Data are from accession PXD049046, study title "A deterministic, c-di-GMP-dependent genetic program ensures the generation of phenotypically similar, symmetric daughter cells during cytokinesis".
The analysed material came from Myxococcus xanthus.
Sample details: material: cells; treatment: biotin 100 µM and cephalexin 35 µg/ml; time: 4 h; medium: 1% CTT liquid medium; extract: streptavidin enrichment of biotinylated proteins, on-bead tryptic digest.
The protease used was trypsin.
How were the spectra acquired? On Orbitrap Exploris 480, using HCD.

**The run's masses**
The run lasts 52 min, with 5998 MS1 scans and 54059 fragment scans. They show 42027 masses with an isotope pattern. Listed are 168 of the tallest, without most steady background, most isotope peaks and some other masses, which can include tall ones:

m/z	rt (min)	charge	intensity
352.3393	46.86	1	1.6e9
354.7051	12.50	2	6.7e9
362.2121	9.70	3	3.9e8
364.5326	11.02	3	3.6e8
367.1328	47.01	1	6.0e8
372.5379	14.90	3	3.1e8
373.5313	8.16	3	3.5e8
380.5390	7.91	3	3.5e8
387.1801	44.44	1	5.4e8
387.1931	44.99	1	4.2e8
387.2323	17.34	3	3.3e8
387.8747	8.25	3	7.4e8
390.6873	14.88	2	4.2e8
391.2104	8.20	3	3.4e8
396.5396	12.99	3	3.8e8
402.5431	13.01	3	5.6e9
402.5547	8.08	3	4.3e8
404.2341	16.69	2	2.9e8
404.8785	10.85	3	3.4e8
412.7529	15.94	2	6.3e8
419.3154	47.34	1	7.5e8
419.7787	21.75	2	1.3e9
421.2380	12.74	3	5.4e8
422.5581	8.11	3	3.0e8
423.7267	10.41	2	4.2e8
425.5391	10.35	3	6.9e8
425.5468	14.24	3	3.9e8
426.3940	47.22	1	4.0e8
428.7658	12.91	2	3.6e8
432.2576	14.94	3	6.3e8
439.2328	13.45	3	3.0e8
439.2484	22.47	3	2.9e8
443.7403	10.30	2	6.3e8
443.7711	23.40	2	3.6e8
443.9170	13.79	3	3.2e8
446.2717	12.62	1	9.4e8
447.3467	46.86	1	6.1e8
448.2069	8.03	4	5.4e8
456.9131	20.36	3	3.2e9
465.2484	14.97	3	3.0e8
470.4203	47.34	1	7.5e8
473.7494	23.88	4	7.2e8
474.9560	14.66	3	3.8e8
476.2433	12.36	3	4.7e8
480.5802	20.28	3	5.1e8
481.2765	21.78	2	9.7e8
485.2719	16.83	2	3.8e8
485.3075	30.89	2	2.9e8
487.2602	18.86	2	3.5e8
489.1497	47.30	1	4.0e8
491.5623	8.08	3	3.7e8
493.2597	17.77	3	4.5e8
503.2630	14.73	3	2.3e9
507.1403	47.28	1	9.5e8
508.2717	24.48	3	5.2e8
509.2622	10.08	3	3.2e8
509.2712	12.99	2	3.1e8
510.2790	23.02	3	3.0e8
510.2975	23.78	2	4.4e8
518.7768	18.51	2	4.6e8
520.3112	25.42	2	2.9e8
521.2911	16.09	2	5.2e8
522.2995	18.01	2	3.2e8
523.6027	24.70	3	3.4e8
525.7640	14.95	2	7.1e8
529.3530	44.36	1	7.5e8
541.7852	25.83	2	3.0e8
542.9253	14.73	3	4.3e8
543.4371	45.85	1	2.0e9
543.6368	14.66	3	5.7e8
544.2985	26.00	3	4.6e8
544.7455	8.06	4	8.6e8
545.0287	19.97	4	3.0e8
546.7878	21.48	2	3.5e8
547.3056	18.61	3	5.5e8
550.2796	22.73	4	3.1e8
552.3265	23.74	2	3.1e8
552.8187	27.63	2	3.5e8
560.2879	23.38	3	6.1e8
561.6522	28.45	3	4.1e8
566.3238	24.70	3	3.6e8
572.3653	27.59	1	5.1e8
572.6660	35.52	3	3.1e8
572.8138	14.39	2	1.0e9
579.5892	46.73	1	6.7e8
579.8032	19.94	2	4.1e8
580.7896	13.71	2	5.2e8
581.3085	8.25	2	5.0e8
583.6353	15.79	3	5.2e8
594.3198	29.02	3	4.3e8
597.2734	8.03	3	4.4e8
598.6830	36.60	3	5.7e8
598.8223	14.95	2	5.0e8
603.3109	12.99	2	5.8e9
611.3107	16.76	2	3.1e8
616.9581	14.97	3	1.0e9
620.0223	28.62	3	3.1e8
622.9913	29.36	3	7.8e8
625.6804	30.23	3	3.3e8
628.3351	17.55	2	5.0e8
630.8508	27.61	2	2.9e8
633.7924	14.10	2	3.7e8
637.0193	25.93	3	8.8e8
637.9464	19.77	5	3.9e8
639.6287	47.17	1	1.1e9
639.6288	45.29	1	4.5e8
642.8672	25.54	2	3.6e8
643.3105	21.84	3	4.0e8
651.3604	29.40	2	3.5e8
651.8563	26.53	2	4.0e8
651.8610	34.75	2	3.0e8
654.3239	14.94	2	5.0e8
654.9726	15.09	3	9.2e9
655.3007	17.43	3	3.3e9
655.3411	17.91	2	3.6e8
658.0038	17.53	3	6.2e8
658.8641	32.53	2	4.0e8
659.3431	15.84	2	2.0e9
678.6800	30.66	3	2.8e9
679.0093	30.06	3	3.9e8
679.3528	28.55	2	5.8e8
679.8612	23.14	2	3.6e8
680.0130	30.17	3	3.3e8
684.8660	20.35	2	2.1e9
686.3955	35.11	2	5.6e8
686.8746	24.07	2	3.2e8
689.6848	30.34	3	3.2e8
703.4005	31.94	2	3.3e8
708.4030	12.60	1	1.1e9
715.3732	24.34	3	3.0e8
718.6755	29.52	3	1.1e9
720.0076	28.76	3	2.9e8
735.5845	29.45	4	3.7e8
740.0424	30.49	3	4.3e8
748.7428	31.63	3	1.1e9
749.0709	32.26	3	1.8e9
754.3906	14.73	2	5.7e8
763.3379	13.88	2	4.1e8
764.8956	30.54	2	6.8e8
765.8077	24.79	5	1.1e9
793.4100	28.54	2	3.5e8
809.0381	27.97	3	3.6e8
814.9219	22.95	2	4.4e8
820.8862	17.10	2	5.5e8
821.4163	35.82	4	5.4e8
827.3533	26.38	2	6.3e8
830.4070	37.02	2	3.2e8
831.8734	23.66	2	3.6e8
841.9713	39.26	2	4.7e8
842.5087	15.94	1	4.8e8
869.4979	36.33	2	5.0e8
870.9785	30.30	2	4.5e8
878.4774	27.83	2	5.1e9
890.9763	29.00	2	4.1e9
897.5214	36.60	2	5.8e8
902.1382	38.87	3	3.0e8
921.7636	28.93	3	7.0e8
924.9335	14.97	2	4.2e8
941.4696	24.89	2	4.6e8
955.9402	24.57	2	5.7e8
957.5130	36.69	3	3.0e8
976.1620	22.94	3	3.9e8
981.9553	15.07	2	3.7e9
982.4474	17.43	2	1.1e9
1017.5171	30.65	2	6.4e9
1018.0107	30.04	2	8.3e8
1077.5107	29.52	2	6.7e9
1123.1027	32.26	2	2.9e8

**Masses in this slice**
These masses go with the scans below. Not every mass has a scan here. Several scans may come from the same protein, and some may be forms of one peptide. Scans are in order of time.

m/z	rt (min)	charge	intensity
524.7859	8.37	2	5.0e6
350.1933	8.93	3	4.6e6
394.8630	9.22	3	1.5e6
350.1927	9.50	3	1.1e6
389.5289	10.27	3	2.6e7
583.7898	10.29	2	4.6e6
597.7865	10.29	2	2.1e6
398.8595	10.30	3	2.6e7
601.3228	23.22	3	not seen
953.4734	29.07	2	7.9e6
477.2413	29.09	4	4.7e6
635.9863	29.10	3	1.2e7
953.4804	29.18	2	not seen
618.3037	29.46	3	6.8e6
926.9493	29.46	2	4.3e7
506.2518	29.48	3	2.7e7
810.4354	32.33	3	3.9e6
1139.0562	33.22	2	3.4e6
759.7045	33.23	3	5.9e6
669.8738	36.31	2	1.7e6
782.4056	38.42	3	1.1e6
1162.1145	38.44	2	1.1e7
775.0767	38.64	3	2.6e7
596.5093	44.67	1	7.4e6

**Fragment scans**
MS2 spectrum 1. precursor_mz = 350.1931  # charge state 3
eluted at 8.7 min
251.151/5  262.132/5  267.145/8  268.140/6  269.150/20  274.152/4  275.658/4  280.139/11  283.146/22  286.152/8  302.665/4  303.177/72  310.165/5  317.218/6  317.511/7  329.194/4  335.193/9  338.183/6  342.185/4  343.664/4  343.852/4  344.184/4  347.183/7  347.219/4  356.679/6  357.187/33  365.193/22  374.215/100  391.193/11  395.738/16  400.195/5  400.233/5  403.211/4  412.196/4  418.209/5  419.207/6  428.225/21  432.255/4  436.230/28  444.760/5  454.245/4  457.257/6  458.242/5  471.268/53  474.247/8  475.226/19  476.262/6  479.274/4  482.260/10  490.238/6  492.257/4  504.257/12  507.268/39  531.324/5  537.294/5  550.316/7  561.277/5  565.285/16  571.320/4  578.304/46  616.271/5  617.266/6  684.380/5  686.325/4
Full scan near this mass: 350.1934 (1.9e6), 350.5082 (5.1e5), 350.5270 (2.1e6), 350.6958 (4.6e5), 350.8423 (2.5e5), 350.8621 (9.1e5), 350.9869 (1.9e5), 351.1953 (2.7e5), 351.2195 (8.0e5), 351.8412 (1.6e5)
Peptide call: NLHAAAPAGAR
Probability correct: 50%
Runners-up: NIHAAAPAGAR, probability 50%
Protein: O-methyltransferase family protein (MXAN_2296, Q1DA06)
Peak identities for the first candidate:
y(3) +GAR 303.177
y(4) +A 374.215
y(5) +P 471.268
y(8) +AAA 684.380
b(3) +NLH 365.193
b(4) +A 436.230
b(5) +A 507.268
b(6) +A 578.304
b(7)^2 +P 338.183
y(3)-NH3 286.152
y(4)-NH3 357.187
y(5)-NH3 454.245
b(3)-H2O 347.183
b(4)-NH3 419.207
b(5)-NH3 490.238
b(6)-NH3 561.277
a(5) 479.274
int LH 251.151
int HAA 280.139

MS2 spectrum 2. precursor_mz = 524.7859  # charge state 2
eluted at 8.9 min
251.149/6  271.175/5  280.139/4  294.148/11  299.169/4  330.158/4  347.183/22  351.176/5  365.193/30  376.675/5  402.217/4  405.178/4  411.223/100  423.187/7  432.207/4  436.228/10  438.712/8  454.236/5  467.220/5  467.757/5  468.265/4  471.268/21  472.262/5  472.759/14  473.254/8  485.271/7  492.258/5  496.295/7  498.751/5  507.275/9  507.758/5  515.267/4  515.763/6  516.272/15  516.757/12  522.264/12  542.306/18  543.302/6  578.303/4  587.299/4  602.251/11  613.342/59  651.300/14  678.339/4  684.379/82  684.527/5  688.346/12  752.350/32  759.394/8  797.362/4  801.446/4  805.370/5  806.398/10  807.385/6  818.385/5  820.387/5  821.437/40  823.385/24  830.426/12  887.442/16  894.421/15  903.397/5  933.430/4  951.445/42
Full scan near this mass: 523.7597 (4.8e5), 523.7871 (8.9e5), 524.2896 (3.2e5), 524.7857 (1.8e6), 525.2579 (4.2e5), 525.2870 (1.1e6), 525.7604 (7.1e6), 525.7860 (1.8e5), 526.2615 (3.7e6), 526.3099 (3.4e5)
Peptide call: NLHAAAPAGAR
Probability correct: 50%
Runners-up: NIHAAAPAGAR, probability 50%
Protein: O-methyltransferase family protein (MXAN_2296, Q1DA06)
Peak identities for the first candidate:
y(5) 471.268
y(6) +A 542.306
y(7) +A 613.342
y(8) +A 684.379
y(9) +H 821.437
y(9)^2 411.223
b(3) +NLH 365.193
b(4) +A 436.228
b(5) +A 507.275
b(6) +A 578.303
b(9)^2 +PAG 402.217
y(5)-NH3 454.236
b(3)-H2O 347.183
precursor-NH3^2 516.272
int LH 251.149
int HAA 280.139
int HAAA 351.176
Apparently also in the isolation window: VGAATEVEM[+15.9949]K, charge 2, m/z 525.76; its peaks: y(2) 294.148, b(4) 299.169, y(5) 651.300, y(6) 752.350, y(7) 823.385, y(8) 894.421, y(9) 951.445

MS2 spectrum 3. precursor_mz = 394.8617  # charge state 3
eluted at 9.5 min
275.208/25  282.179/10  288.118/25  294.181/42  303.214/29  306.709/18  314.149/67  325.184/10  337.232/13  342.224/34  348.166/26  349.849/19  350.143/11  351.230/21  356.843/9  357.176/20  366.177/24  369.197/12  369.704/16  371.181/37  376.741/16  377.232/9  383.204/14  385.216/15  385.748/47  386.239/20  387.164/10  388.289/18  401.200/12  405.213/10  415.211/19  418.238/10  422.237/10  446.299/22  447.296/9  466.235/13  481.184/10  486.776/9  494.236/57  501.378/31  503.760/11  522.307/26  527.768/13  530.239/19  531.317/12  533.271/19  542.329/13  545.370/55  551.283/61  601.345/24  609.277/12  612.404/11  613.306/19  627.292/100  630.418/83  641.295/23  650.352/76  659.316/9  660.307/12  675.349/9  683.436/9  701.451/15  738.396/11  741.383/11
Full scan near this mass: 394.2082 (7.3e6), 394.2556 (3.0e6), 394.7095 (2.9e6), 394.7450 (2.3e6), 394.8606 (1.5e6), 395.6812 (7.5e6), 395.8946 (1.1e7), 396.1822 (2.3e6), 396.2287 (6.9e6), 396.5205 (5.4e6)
Peptide call: APM[+15.9949]EAQGLHGR
Probability correct: 35%
Protein: O-methyltransferase family protein (MXAN_2296, Q1DA06), if the peptide is right
Peak identities:
y(3) +HGR 369.197
y(7) 738.396
y(7)^2 369.704
y(10)^3 +PM[+15.9949]E 371.181
Apparently also in the isolation window: SAELIKK, charge 2, m/z 394.75; its peaks: y(2) 275.208, b(3) 288.118, y(3) 388.289, b(4) 401.200, y(4) 501.378, y(5) 630.418, y(6) 701.451

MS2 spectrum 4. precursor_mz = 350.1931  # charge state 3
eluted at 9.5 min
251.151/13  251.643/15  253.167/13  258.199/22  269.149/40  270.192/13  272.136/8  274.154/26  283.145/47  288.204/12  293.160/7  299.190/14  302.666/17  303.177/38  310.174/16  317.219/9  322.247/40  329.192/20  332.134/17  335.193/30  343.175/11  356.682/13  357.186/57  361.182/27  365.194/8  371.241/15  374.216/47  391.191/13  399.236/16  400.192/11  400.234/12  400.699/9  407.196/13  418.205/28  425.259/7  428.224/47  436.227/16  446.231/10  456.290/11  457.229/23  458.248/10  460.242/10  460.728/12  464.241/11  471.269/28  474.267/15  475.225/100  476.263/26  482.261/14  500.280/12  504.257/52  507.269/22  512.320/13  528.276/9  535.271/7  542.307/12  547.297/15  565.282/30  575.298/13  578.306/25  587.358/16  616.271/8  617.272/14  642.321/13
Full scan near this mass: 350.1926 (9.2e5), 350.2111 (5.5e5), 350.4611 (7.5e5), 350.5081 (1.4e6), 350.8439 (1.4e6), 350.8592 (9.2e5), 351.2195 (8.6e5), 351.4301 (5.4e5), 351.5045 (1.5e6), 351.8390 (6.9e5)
Peptide call: NLHAAAPAGAR
Probability correct: 50%
Runners-up: NIHAAAPAGAR, probability 50%
Protein: O-methyltransferase family protein (MXAN_2296, Q1DA06)
Peak identities for the first candidate:
y(3) +GAR 303.177
y(4) +A 374.216
y(5) +P 471.269
y(6) +A 542.307
b(3) +NLH 365.194
b(4) +A 436.227
b(5) +A 507.269
b(6) +A 578.306
y(4)-NH3 357.186
Apparently also in the isolation window: AREFAGGEGR, charge 3, m/z 350.51; its peaks: y(3) 361.182, y(4) 418.205, y(5) 475.225, b(4) 504.257, b(5) 575.298

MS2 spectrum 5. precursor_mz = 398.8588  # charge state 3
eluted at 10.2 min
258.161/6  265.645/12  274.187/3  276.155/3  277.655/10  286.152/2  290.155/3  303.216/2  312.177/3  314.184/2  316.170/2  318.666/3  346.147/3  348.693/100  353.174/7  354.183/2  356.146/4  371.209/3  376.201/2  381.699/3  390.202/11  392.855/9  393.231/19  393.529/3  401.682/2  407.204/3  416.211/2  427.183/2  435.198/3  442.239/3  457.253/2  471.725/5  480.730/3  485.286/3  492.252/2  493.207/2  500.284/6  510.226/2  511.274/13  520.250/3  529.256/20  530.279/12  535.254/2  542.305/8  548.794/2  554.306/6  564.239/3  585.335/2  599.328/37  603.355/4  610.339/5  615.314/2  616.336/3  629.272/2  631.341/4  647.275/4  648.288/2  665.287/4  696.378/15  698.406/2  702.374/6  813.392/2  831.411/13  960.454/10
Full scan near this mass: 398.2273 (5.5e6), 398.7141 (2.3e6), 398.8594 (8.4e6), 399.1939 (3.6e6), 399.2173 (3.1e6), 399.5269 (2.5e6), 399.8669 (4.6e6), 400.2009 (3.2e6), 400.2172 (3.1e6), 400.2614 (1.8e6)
Peptide call: HPEEATHFAR
Probability correct: 99%
Protein: O-methyltransferase family protein (MXAN_2296, Q1DA06)
Peak identities:
y(3) +FAR 393.231
y(4) +H 530.279
y(4)^2 265.645
y(5) +T 631.341
y(5)^2 316.170
y(6) +A 702.374
y(7) +E 831.411
y(7)^2 416.211
y(8) +E 960.454
y(8)^2 480.730
y(9)^2 +P 529.256
y(9)^3 353.174
b(4) 493.207
b(5) +A 564.239
b(6) +T 665.287
b(7)^2 +H 401.682
y(3)-NH3 376.201
y(7)-H2O 813.392
y(7)-H2O^2 407.204
y(8)-H2O^2 471.725
y(9)-H2O^2 520.250
b(3)-H2O 346.147
b(6)-H2O 647.275
precursor-H2O^3 392.855
int PEE 356.146
int PEEA 427.183
Apparently also in the isolation window: VPGGPNVR, charge 2, m/z 398.23; its peaks: y(2) 274.187, y(4) 485.286, y(5) 542.305, y(6) 599.328, y(7) 696.378

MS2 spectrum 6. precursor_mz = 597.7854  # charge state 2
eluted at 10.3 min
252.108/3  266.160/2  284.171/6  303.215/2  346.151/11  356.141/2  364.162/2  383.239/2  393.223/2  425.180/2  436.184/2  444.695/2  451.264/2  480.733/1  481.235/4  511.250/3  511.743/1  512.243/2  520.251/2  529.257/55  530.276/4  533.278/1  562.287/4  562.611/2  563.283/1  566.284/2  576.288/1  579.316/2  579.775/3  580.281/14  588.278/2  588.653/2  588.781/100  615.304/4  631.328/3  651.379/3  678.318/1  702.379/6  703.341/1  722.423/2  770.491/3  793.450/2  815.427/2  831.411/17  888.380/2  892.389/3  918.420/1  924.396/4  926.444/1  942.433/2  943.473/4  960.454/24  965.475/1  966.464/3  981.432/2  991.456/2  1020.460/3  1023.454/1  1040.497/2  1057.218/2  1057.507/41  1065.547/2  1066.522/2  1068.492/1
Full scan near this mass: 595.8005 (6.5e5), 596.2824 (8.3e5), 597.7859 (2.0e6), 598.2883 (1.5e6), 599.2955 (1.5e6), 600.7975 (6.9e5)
Same neutral mass as scan 5, at another charge and at about the same time. The peaks in common include scan 5's y(3), y(4), y(5), y(6), y(7), y(8), y(8)^2 and y(9)^2.
Peptide call: HPEEATHFAR
Probability correct: 99%
Protein: O-methyltransferase family protein (MXAN_2296, Q1DA06)
Peak identities:
y(3) +FAR 393.223
y(4) +H 530.276
y(5) +T 631.328
y(6) +A 702.379
y(7) +E 831.411
y(8) +E 960.454
y(8)^2 480.733
y(9) +P 1057.507
y(9)^2 529.257
b(3) +HPE 364.162
b(9) 1020.460
y(8)-H2O 942.433
y(9)-NH3 1040.497
y(9)-H2O^2 520.251
b(3)-H2O 346.151
precursor-H2O^2 588.781

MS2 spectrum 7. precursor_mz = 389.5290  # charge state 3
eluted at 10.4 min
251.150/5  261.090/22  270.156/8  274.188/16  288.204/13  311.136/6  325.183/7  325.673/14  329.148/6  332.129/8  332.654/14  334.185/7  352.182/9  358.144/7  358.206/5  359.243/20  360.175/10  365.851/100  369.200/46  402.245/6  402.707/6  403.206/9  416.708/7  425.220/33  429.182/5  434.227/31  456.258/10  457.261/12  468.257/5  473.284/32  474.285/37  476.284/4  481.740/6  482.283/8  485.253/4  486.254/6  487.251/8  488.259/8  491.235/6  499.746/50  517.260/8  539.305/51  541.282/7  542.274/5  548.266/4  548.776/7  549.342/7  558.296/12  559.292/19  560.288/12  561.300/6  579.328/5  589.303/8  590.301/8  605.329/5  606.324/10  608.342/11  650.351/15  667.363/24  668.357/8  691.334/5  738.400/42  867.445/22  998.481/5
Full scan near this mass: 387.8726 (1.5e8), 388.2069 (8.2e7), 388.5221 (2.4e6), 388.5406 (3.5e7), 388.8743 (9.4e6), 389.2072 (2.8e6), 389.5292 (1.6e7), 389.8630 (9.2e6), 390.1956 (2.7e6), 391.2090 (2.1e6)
Peptide call: APMEAQGLHGR
Probability correct: 99%
Protein: O-methyltransferase family protein (MXAN_2296, Q1DA06)
Peak identities:
y(3) +HGR 369.200
y(4) +L 482.283
y(5) +G 539.305
y(5)^2 270.156
y(6) +Q 667.363
y(6)^2 334.185
y(7) +A 738.400
y(8) +E 867.445
y(8)^2 434.227
y(9) +M 998.481
y(9)^2 499.746
y(10)^3 +P 365.851
b(4) 429.182
y(6)-NH3^2 325.673
y(8)-H2O^2 425.220
y(9)-NH3^2 491.235
int EAQ-H2O 311.136
int EAQ 329.148
int MEA 332.129
int PME 358.144

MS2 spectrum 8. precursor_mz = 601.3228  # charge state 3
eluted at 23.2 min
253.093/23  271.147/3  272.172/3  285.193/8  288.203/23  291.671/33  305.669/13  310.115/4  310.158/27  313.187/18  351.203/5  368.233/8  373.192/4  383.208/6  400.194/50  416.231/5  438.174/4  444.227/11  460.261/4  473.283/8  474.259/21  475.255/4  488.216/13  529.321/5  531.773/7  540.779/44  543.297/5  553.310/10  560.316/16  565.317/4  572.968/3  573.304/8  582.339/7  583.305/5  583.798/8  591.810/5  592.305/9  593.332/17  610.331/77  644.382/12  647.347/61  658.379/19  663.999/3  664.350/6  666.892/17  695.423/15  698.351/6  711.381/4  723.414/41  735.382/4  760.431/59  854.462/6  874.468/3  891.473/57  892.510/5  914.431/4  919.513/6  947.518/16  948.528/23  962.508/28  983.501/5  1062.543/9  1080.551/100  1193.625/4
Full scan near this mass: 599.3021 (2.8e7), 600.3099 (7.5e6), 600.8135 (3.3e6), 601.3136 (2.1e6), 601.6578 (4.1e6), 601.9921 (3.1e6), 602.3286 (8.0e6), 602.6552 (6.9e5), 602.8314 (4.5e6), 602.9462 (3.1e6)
Peptide call: no peptide assigned

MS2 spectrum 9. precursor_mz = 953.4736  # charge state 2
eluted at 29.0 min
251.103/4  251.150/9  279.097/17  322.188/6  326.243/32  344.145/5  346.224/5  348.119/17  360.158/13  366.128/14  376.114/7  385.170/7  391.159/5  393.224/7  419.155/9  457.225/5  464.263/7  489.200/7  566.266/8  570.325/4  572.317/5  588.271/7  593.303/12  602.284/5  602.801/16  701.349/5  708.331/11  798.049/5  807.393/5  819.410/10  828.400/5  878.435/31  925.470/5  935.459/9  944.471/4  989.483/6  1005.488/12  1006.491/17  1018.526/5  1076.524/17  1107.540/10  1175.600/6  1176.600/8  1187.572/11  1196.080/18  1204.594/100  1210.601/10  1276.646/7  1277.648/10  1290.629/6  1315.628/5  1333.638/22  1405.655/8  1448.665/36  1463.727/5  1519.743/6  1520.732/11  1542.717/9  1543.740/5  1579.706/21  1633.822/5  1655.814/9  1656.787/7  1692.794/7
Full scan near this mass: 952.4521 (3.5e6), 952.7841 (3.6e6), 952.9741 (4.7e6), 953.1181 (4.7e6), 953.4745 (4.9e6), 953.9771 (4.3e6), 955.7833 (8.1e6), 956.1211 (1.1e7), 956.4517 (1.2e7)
Peptide call: VLLMDEPTQGLDEAAFR at M+1
Probability correct: 90%
Protein: ABC transporter ATP-binding protein (HNV28_35485, A0A7Y4IQP2)
Peak identities:
y(2) +FR 322.188
y(3) +A 393.224
y(4) +A 464.263
y(5) +E 593.303
y(6) +D 708.331
y(8) +GL 878.435
y(9) +Q 1006.491
y(10) +T 1107.540
y(11) +P 1204.594
y(11)^2 602.801
y(12) +E 1333.638
y(13) +D 1448.665
y(14) +M 1579.706
y(15) +L 1692.794
b(3) +VLL 326.243
b(5) +MD 572.317
b(6) +E 701.349
y(11)-NH3 1187.572
y(12)-H2O 1315.628
int LMD 360.158
int MDE 376.114
int LMDE 489.200

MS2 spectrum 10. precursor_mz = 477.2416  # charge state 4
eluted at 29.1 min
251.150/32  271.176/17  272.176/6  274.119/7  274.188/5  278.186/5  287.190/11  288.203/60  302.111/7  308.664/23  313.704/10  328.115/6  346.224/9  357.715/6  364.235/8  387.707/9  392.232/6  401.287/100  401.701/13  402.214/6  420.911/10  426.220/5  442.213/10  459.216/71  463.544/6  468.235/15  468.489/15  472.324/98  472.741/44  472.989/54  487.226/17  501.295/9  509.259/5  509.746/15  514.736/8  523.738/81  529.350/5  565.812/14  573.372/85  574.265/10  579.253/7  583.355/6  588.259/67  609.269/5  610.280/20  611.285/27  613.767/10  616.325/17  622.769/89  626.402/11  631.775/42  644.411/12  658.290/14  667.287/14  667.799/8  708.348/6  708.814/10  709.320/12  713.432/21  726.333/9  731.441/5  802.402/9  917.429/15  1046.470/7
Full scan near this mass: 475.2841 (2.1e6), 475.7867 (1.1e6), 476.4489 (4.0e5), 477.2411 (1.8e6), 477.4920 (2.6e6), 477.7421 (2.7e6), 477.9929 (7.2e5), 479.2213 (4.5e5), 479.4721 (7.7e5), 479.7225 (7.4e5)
Peptide call: HILHDWDEESATAILR
Probability correct: 99%
Protein: O-methyltransferase family protein (MXAN_2296, Q1DA06)
Peak identities:
y(2) +LR 288.203
y(3) +I 401.287
y(4) +A 472.324
y(5) +T 573.372
y(5)^2 287.190
y(6) +A 644.411
y(7) +S 731.441
b(2) +HI 251.150
b(3) +L 364.235
b(4) +H 501.295
b(5) +D 616.325
b(5)^2 308.664
b(6) +W 802.402
b(6)^2 401.701
b(7) +D 917.429
b(7)^2 459.216
b(8) +E 1046.470
b(8)^2 523.738
b(9)^2 +E 588.259
b(10)^2 +S 631.775
b(11)^2 +A 667.287
y(2)-NH3 271.176
y(5)-H2O^2 278.186
y(6)-H2O 626.402
y(6)-H2O^2 313.704
y(7)-H2O 713.432
y(7)-NH3^2 357.715
b(3)-H2O 346.224
b(8)-H2O^2 514.736
b(9)-H2O^2 579.253
b(10)-H2O^2 622.769
b(11)-H2O^2 658.290
b(12)-H2O^2 708.814
precursor-H2O^4 472.741
precursor-NH3^4 472.989
b(12)-H2O^2 isotope 709.320

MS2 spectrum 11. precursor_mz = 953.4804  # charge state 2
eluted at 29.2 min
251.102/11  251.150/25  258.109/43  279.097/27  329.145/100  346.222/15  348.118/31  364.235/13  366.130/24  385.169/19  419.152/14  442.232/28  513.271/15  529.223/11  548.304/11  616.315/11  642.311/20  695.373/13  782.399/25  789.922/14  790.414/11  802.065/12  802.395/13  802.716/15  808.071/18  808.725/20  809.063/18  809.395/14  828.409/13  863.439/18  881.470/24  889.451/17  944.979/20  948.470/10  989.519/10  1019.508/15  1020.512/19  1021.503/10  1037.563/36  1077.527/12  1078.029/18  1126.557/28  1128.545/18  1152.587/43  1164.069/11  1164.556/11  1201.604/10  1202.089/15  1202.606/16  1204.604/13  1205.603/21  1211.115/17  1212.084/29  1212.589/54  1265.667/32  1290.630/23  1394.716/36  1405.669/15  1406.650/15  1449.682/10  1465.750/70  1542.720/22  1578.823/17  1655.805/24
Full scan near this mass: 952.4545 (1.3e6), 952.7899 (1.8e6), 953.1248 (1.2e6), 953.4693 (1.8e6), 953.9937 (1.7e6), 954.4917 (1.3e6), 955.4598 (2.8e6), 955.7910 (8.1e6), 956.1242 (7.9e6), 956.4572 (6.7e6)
The same neutral mass as scan 10, in a different charge state and at about the same time. Shared peaks include scan 10's b(2), b(3), b(5) and b(6).
Peptide call: HILHDWDEESATAILR
Probability correct: 90%
Protein: O-methyltransferase family protein (MXAN_2296, Q1DA06)
Peak identities:
y(9) 989.519
y(11) +WD 1290.630
y(12) +D 1405.669
y(13) +H 1542.720
y(14) +L 1655.805
y(14)^2 828.409
b(2) +HI 251.150
b(3) +L 364.235
b(5) +HD 616.315
b(6) +W 802.395
b(3)-H2O 346.222
precursor-NH3^2 944.979

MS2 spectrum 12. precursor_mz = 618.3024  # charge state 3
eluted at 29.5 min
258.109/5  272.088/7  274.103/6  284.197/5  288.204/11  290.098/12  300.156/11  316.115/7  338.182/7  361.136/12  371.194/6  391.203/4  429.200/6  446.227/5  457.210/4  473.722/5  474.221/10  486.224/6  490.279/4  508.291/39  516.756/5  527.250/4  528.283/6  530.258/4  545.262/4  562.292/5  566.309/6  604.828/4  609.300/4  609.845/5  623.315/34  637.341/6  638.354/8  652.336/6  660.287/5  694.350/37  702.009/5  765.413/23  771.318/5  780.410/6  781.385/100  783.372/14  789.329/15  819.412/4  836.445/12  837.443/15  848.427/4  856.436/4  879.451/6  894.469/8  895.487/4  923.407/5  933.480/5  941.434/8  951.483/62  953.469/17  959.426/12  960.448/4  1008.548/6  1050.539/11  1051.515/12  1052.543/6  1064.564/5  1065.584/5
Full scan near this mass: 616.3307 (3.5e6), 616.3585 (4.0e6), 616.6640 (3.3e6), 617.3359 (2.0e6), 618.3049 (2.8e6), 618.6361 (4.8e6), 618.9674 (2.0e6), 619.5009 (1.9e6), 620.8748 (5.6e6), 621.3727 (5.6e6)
Peptide call: SSDALADELGISADGLYR
Probability correct: 99%
Protein: O-methyltransferase family protein (MXAN_2296, Q1DA06)
Peak identities:
y(2) +YR 338.182
y(4) +GL 508.291
y(5) +D 623.315
y(6) +A 694.350
y(7) +S 781.385
y(7)^2 391.203
y(8) +I 894.469
y(9) +G 951.483
y(10) +L 1064.564
b(3) +SSD 290.098
b(4) +A 361.136
b(5) +L 474.221
b(6) +A 545.262
b(7) +D 660.287
b(8) +E 789.329
b(10) +LG 959.426
y(4)-H2O 490.279
y(9)-H2O 933.480
b(3)-H2O 272.088
b(6)-H2O 527.250
b(8)-H2O 771.318
b(10)-H2O 941.434
a(5) 446.227
int SDA 274.103
int LGI 284.197
int DAL 300.156
int ADE 316.115
int DALA 371.194
int LADE 429.200

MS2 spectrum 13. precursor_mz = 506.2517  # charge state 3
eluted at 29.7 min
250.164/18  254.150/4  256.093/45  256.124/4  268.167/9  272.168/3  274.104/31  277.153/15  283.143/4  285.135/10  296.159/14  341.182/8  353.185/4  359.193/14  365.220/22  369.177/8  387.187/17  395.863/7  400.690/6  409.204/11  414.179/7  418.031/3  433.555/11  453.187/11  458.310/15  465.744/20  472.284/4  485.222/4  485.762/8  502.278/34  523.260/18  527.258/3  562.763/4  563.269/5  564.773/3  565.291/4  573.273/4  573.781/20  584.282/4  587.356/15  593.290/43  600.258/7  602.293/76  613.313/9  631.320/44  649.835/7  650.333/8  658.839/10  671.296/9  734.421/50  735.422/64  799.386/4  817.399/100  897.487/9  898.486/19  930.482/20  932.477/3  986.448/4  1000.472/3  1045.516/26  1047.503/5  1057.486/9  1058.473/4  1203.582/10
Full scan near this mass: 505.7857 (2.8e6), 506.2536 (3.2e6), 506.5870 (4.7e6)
Peptide call: EALGTDIWEHFAK
Probability correct: 99%
Protein: O-methyltransferase family protein (MXAN_2296, Q1DA06)
Peak identities:
y(3) +FAK 365.220
y(4) +H 502.278
y(5) +E 631.320
y(6) +W 817.399
y(6)^2 409.204
y(7) +I 930.482
y(7)^2 465.744
y(8) +D 1045.516
y(8)^2 523.260
y(9)^2 +T 573.781
y(10) +G 1203.582
y(10)^2 602.293
y(11)^2 +L 658.839
y(5)-H2O 613.313
y(6)-H2O 799.386
y(6)-NH3^2 400.690
y(9)-H2O^2 564.773
y(10)-H2O^2 593.290
y(11)-H2O^2 649.835
b(3)-H2O 296.159
b(4)-H2O 353.185
int GTD-H2O 256.093
int GTD 274.104
int HF 285.135
int LGTD 387.187
int EHF 414.179
int WEH 453.187
int WEHF 600.258
y(11)-H2O^2 isotope 650.333
Apparently also in the isolation window: LYFEGLIR, charge 2, m/z 505.79; its peaks: b(2) 277.153, y(4) 458.310, y(5) 587.356, y(6) 734.421, y(7) 897.487

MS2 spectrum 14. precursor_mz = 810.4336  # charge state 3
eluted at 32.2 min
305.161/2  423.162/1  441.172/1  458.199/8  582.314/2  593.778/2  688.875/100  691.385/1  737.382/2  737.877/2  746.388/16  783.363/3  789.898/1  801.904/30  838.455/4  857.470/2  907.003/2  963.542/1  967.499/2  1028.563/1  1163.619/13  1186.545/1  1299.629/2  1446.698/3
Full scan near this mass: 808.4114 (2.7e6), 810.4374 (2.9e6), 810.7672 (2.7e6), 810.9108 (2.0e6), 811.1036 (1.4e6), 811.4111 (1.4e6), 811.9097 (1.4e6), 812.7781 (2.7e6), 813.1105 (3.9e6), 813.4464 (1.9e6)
Peptide call: TSWELVGIRPTQAGTC[+57.0215]IIEAVK
Probability correct: 60%
Protein: O-methyltransferase family protein (MXAN_2296, Q1DA06), if the peptide is right
Peak identities:
y(16)^2 857.470
y(17)^2 +V 907.003
y(18)^2 +L 963.542

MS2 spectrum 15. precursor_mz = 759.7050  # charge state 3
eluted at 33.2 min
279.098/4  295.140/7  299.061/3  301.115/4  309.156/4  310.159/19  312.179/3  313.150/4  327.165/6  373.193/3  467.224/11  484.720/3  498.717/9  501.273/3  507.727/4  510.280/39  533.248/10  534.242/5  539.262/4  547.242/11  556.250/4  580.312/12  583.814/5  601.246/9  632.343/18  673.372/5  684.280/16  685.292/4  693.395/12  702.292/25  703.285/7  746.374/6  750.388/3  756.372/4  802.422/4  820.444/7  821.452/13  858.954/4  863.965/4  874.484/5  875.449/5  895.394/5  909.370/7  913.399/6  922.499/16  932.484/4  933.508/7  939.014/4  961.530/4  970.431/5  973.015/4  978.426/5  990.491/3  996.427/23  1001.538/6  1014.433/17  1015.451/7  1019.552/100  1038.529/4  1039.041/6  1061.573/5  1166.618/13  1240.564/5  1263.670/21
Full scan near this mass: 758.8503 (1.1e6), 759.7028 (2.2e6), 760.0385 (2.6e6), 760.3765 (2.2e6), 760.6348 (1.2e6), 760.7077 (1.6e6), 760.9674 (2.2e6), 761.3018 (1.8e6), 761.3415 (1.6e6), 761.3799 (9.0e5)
Peptide call: MDK[+226.0776]TPGGTPFPTQLLYER
Probability correct: 80%
Protein: O-methyltransferase family protein (MXAN_2296, Q1DA06), if the peptide is right
Peak identities:
y(3) +YER 467.224
y(4) +L 580.312
y(5) +L 693.395
y(6) +Q 821.452
y(7) +T 922.499
y(8) +P 1019.552
y(8)^2 510.280
y(9) +F 1166.618
y(9)^2 583.814
y(10) +P 1263.670
y(10)^2 632.343
b(3) +MDK[+226.0776] 601.246
b(4) +T 702.292
b(7) +PGG 913.399
b(8) +T 1014.433
b(8)^2 507.727
b(9)^2 +P 556.250
y(8)-H2O 1001.538
y(8)-H2O^2 501.273
b(4)-H2O 684.280
b(7)-H2O 895.394
b(8)-H2O 996.427
b(8)-H2O^2 498.717
b(9)-H2O^2 547.242
b(10)-H2O 1240.564
int PTQ-H2O 309.156
int TPGG 313.150
int PTQ 327.165

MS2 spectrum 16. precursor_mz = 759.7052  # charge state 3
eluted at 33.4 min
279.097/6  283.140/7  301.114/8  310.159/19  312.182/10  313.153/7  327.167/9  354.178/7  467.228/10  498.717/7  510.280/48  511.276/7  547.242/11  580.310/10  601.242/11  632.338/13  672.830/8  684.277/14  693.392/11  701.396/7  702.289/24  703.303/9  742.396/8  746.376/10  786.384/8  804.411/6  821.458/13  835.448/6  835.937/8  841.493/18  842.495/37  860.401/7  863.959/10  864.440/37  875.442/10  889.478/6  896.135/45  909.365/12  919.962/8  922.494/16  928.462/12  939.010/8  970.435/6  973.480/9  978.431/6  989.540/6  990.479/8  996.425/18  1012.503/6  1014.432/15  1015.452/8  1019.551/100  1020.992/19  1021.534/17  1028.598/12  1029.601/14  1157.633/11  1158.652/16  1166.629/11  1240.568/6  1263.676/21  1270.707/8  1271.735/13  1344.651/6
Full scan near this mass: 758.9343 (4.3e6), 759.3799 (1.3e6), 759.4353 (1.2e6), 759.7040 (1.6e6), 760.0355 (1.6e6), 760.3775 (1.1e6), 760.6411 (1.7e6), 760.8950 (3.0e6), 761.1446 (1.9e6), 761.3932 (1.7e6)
Peptide call: MDK[+226.0776]TPGGTPFPTQLLYER
Probability correct: 85%
Protein: O-methyltransferase family protein (MXAN_2296, Q1DA06)
Peak identities:
y(3) +YER 467.228
y(4) +L 580.310
y(5) +L 693.392
y(6) +Q 821.458
y(7) +T 922.494
y(8) +P 1019.551
y(8)^2 510.280
y(9) +F 1166.629
y(10) +P 1263.676
y(10)^2 632.338
b(3) +MDK[+226.0776] 601.242
b(4) +T 702.289
b(8) 1014.432
y(6)-NH3 804.411
b(4)-H2O 684.277
b(8)-H2O 996.425
b(8)-H2O^2 498.717
b(9)-H2O^2 547.242
b(10)-H2O 1240.568
int TPGG 313.153
int PTQ 327.167

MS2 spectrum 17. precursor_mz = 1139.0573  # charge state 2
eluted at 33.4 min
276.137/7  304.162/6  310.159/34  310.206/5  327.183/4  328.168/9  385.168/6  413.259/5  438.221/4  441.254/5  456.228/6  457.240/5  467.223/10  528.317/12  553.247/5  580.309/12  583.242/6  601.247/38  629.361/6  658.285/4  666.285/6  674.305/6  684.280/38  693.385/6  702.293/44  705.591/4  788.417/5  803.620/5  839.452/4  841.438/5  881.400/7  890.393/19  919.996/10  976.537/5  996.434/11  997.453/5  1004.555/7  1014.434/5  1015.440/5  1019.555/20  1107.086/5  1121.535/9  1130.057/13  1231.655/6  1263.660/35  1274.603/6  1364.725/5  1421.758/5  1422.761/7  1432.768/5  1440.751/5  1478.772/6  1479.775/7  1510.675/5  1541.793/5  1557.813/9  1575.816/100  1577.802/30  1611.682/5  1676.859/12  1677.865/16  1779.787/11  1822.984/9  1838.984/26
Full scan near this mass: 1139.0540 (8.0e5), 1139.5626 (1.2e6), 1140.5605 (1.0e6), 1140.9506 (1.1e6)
The same neutral mass as scan 16, in a different charge state and at about the same time. Shared peaks include scan 16's b(3), b(4), b(8), y(3), y(4), y(5), y(8) and y(10).
Peptide call: MDK[+226.0776]TPGGTPFPTQLLYER
Probability correct: 90%
Protein: O-methyltransferase family protein (MXAN_2296, Q1DA06)
Peak identities:
y(2) +ER 304.162
y(3) +Y 467.223
y(4) +L 580.309
y(5) +L 693.385
y(8) +PTQ 1019.555
y(10) +PF 1263.660
y(11) +T 1364.725
y(12) +G 1421.758
y(13) +G 1478.772
y(14) +P 1575.816
y(14)^2 788.417
y(15) +T 1676.859
b(3) +MDK[+226.0776] 601.247
b(4) +T 702.293
b(8) 1014.434
y(14)-H2O 1557.813
b(3)-H2O 583.242
b(4)-H2O 684.280
b(8)-H2O 996.434
precursor-H2O^2 1130.057
int K[+226.0776]T 456.228
b(8) isotope 1015.440
y(12) isotope 1422.761
y(13) isotope 1479.775
y(15) isotope 1677.865

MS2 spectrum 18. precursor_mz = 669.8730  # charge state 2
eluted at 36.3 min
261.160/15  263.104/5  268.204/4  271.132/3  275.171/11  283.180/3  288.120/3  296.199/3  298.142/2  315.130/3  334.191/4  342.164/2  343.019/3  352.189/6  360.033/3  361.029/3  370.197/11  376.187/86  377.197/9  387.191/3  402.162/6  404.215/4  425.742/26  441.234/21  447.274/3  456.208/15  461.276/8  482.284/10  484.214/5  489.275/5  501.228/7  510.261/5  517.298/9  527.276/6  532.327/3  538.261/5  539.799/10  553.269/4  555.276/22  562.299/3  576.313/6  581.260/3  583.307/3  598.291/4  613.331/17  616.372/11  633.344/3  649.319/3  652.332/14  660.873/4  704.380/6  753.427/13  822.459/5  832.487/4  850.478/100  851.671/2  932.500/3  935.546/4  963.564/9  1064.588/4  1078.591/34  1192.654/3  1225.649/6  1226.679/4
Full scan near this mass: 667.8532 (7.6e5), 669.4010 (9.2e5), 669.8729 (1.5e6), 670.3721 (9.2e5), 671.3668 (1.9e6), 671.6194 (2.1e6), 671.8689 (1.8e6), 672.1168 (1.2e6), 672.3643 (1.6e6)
Peptide call: LFDLPHVLEGAK
Probability correct: 99%
Protein: O-methyltransferase family protein (MXAN_2296, Q1DA06)
Peak identities:
y(3) +GAK 275.171
y(4) +E 404.215
y(5) +L 517.298
y(6) +V 616.372
y(7) +H 753.427
y(8) +P 850.478
y(8)^2 425.742
y(9) +L 963.564
y(9)^2 482.284
y(10) +D 1078.591
y(10)^2 539.799
y(11) +F 1225.649
y(11)^2 613.331
b(2) +LF 261.160
b(3) +D 376.187
b(4) +L 489.275
b(7) +PHV 822.459
b(8) +L 935.546
b(9) +E 1064.588
b(11) +GA 1192.654
y(4)-NH3 387.191
a(4) 461.276
precursor-H2O^2 660.873
int FD 263.104
int LPHV 447.274
int PHVLE 576.313

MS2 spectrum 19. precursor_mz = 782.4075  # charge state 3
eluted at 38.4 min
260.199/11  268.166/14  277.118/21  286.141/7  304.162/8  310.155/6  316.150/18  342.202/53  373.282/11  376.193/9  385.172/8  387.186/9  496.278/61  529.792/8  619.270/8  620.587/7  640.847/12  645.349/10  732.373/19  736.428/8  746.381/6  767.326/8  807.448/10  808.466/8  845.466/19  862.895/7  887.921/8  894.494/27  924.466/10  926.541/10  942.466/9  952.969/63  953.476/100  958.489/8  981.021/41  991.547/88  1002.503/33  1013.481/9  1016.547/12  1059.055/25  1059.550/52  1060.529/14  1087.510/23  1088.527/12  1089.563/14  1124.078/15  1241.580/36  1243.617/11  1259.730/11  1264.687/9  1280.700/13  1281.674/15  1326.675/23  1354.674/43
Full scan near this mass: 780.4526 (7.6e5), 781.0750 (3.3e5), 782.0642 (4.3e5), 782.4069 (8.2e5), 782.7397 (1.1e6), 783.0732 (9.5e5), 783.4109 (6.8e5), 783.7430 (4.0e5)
Peptide call: VELVGGSFFEPGLPSAEAYLLK and a sodium ion in place of a proton (+21.982 Da), position not fixed by the fragments
Probability correct: 90%
Protein: O-methyltransferase family protein (MXAN_2296, Q1DA06)
Peak identities:
y(2) +LK 260.199
y(3) +L 373.282
y(6) +EAY 736.428
y(8) +SA 894.494
y(9) +P 991.547
y(9)^2 496.278
y(17)^2 924.466
y(18)^2 +G 952.969
y(19)^2 +V 1002.503
y(20)^2 +L 1059.055
b(3) +VEL 342.202
b(10) 1087.510
b(12) +PG 1241.580
b(13) +L 1354.674
a(13) 1326.675
int PGL 268.166
int PSAE 385.172
int PSAEAY 619.270
y(18)^2 isotope 953.476
y(20)^2 isotope 1059.550

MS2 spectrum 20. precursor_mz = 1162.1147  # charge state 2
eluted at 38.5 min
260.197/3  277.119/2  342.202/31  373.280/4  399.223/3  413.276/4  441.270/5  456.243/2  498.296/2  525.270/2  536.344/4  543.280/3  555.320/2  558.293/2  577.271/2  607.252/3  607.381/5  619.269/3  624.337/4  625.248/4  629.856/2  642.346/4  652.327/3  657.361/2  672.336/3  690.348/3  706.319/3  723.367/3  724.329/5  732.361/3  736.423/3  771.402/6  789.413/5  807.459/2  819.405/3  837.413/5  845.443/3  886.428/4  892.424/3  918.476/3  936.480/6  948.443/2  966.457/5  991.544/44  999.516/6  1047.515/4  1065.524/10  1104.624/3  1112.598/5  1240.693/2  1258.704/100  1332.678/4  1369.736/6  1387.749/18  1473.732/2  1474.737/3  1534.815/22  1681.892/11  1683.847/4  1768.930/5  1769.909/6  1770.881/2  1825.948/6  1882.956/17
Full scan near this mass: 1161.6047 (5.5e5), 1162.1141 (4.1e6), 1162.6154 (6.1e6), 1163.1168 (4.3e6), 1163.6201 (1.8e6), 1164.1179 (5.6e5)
Against scan 19, the neutral mass is about 21.99 Da lighter. Shared peaks include that scan's b(3), y(2), y(3), y(6) and y(9). Moved by the same mass: that scan's b(10) to 1065.524, b(13) to 1332.678.
Peptide call: VELVGGSFFEPGLPSAEAYLLK
Probability correct: 99%
Protein: O-methyltransferase family protein (MXAN_2296, Q1DA06)
Peak identities:
y(2) +LK 260.197
y(3) +L 373.280
y(4) +Y 536.344
y(5) +A 607.381
y(6) +E 736.423
y(7) +A 807.459
y(9) +PS 991.544
y(10) +L 1104.624
y(12) +PG 1258.704
y(12)^2 629.856
y(13) +E 1387.749
y(14) +F 1534.815
y(15) +F 1681.892
y(16) +S 1768.930
y(17) +G 1825.948
y(18) +G 1882.956
b(3) +VEL 342.202
b(4) +V 441.270
b(5) +G 498.296
b(7) +GS 642.346
b(8) +F 789.413
b(9) +F 936.480
b(10) +E 1065.524
b(13) +PGL 1332.678
y(12)-H2O 1240.693
y(13)-H2O 1369.736
b(7)-H2O 624.337
b(8)-H2O 771.402
b(9)-H2O 918.476
b(10)-H2O 1047.515
a(4) 413.276
int FE 277.119
int ELVG 399.223
int PSAEAY 619.269

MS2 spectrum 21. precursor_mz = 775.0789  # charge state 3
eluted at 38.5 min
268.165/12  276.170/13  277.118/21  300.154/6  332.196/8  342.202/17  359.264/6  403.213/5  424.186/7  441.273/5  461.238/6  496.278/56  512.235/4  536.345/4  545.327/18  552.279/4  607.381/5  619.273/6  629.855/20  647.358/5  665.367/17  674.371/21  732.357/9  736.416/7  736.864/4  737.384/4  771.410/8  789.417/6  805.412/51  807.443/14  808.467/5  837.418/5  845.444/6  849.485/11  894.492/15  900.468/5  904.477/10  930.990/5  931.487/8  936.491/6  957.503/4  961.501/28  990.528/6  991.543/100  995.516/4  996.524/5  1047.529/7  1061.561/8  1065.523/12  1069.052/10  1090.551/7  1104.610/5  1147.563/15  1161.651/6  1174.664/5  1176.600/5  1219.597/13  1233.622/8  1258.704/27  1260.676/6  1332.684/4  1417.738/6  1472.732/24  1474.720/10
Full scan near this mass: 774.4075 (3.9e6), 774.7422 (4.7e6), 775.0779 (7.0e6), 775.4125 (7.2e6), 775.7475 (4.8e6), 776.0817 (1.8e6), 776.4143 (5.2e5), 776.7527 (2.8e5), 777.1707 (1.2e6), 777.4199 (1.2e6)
The same neutral mass as scan 20, in a different charge state and at about the same time. Shared peaks include scan 20's b(10), b(13), y(4), y(5), y(6), y(9), y(12) and y(12)^2.
Peptide call: VELVGGSFFEPGLPSAEAYLLK
Probability correct: 99%
Protein: O-methyltransferase family protein (MXAN_2296, Q1DA06)
Peak identities:
y(4) 536.345
y(5) +A 607.381
y(6) +E 736.416
y(8) +SA 894.492
y(9) +P 991.543
y(9)^2 496.278
y(11) +GL 1161.651
y(12) +P 1258.704
y(12)^2 629.855
b(3) +VEL 342.202
b(4) +V 441.273
b(8) 789.417
b(9) +F 936.491
b(10) +E 1065.523
b(12) +PG 1219.597
b(13) +L 1332.684
y(17)-H2O^2 904.477
b(8)-H2O 771.410
int PGL 268.165
int FE 277.118
int FFE 424.186
int PSAEAY 619.273
Apparently also in the isolation window: AIFEFKLPDLGEGVMEGELVK, charge 3, m/z 774.41; its peaks: b(3) 332.196, y(3) 359.264, b(4) 461.238, y(5) 545.327, y(6) 674.371, y(7) 805.412, b(7) 849.485, y(9) 961.501, b(9) 1061.561, y(10) 1090.551, y(11) 1147.563, b(13) 1417.738, y(14) 1472.732

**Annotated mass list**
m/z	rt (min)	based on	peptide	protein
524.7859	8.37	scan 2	NLHAAAPAGAR (I or L uncertain)	O-methyltransferase family protein (Q1DA06)
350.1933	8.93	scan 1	NLHAAAPAGAR (I or L uncertain)	O-methyltransferase family protein (Q1DA06)
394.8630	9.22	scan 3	APM[+15.9949]EAQGLHGR (only a guess)	O-methyltransferase family protein (Q1DA06), if the peptide is right
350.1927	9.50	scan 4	NLHAAAPAGAR (I or L uncertain)	O-methyltransferase family protein (Q1DA06)
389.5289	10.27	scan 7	APMEAQGLHGR	O-methyltransferase family protein (Q1DA06)
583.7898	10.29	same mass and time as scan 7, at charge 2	APMEAQGLHGR	O-methyltransferase family protein (Q1DA06)
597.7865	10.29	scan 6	HPEEATHFAR	O-methyltransferase family protein (Q1DA06)
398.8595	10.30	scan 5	HPEEATHFAR	O-methyltransferase family protein (Q1DA06)
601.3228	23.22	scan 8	unassigned	-
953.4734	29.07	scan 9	VLLMDEPTQGLDEAAFR at M+1	ABC transporter ATP-binding protein (A0A7Y4IQP2)
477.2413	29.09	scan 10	HILHDWDEESATAILR	O-methyltransferase family protein (Q1DA06)
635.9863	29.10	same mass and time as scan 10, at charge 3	HILHDWDEESATAILR	O-methyltransferase family protein (Q1DA06)
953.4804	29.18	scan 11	HILHDWDEESATAILR	O-methyltransferase family protein (Q1DA06)
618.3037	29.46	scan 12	SSDALADELGISADGLYR	O-methyltransferase family protein (Q1DA06)
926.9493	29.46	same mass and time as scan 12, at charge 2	SSDALADELGISADGLYR	O-methyltransferase family protein (Q1DA06)
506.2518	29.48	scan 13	EALGTDIWEHFAK	O-methyltransferase family protein (Q1DA06)
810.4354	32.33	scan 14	TSWELVGIRPTQAGTC[+57.0215]IIEAVK (uncertain)	O-methyltransferase family protein (Q1DA06), if the peptide is right
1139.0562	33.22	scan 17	MDK[+226.0776]TPGGTPFPTQLLYER	O-methyltransferase family protein (Q1DA06)
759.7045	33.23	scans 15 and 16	MDK[+226.0776]TPGGTPFPTQLLYER	O-methyltransferase family protein (Q1DA06)
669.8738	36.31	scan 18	LFDLPHVLEGAK	O-methyltransferase family protein (Q1DA06)
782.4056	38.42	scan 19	VELVGGSFFEPGLPSAEAYLLK plus a sodium ion in place of a proton (+21.982 Da), site not determined	O-methyltransferase family protein (Q1DA06)
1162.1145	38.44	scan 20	VELVGGSFFEPGLPSAEAYLLK	O-methyltransferase family protein (Q1DA06)
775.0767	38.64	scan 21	VELVGGSFFEPGLPSAEAYLLK	O-methyltransferase family protein (Q1DA06)
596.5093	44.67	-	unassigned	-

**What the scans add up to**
- Scans 1, 2, 4, 5, 6, 7, 10, 11, 12, 13, 16, 17, 18, 19, 20 and 21: 9 peptides of O-methyltransferase family protein (MXAN_2296, Q1DA06). These scans cover residues 1-18, 46-63, 131-153 and 203-274 of its 341 residues. Scans 3, 14 and 15 may belong here too.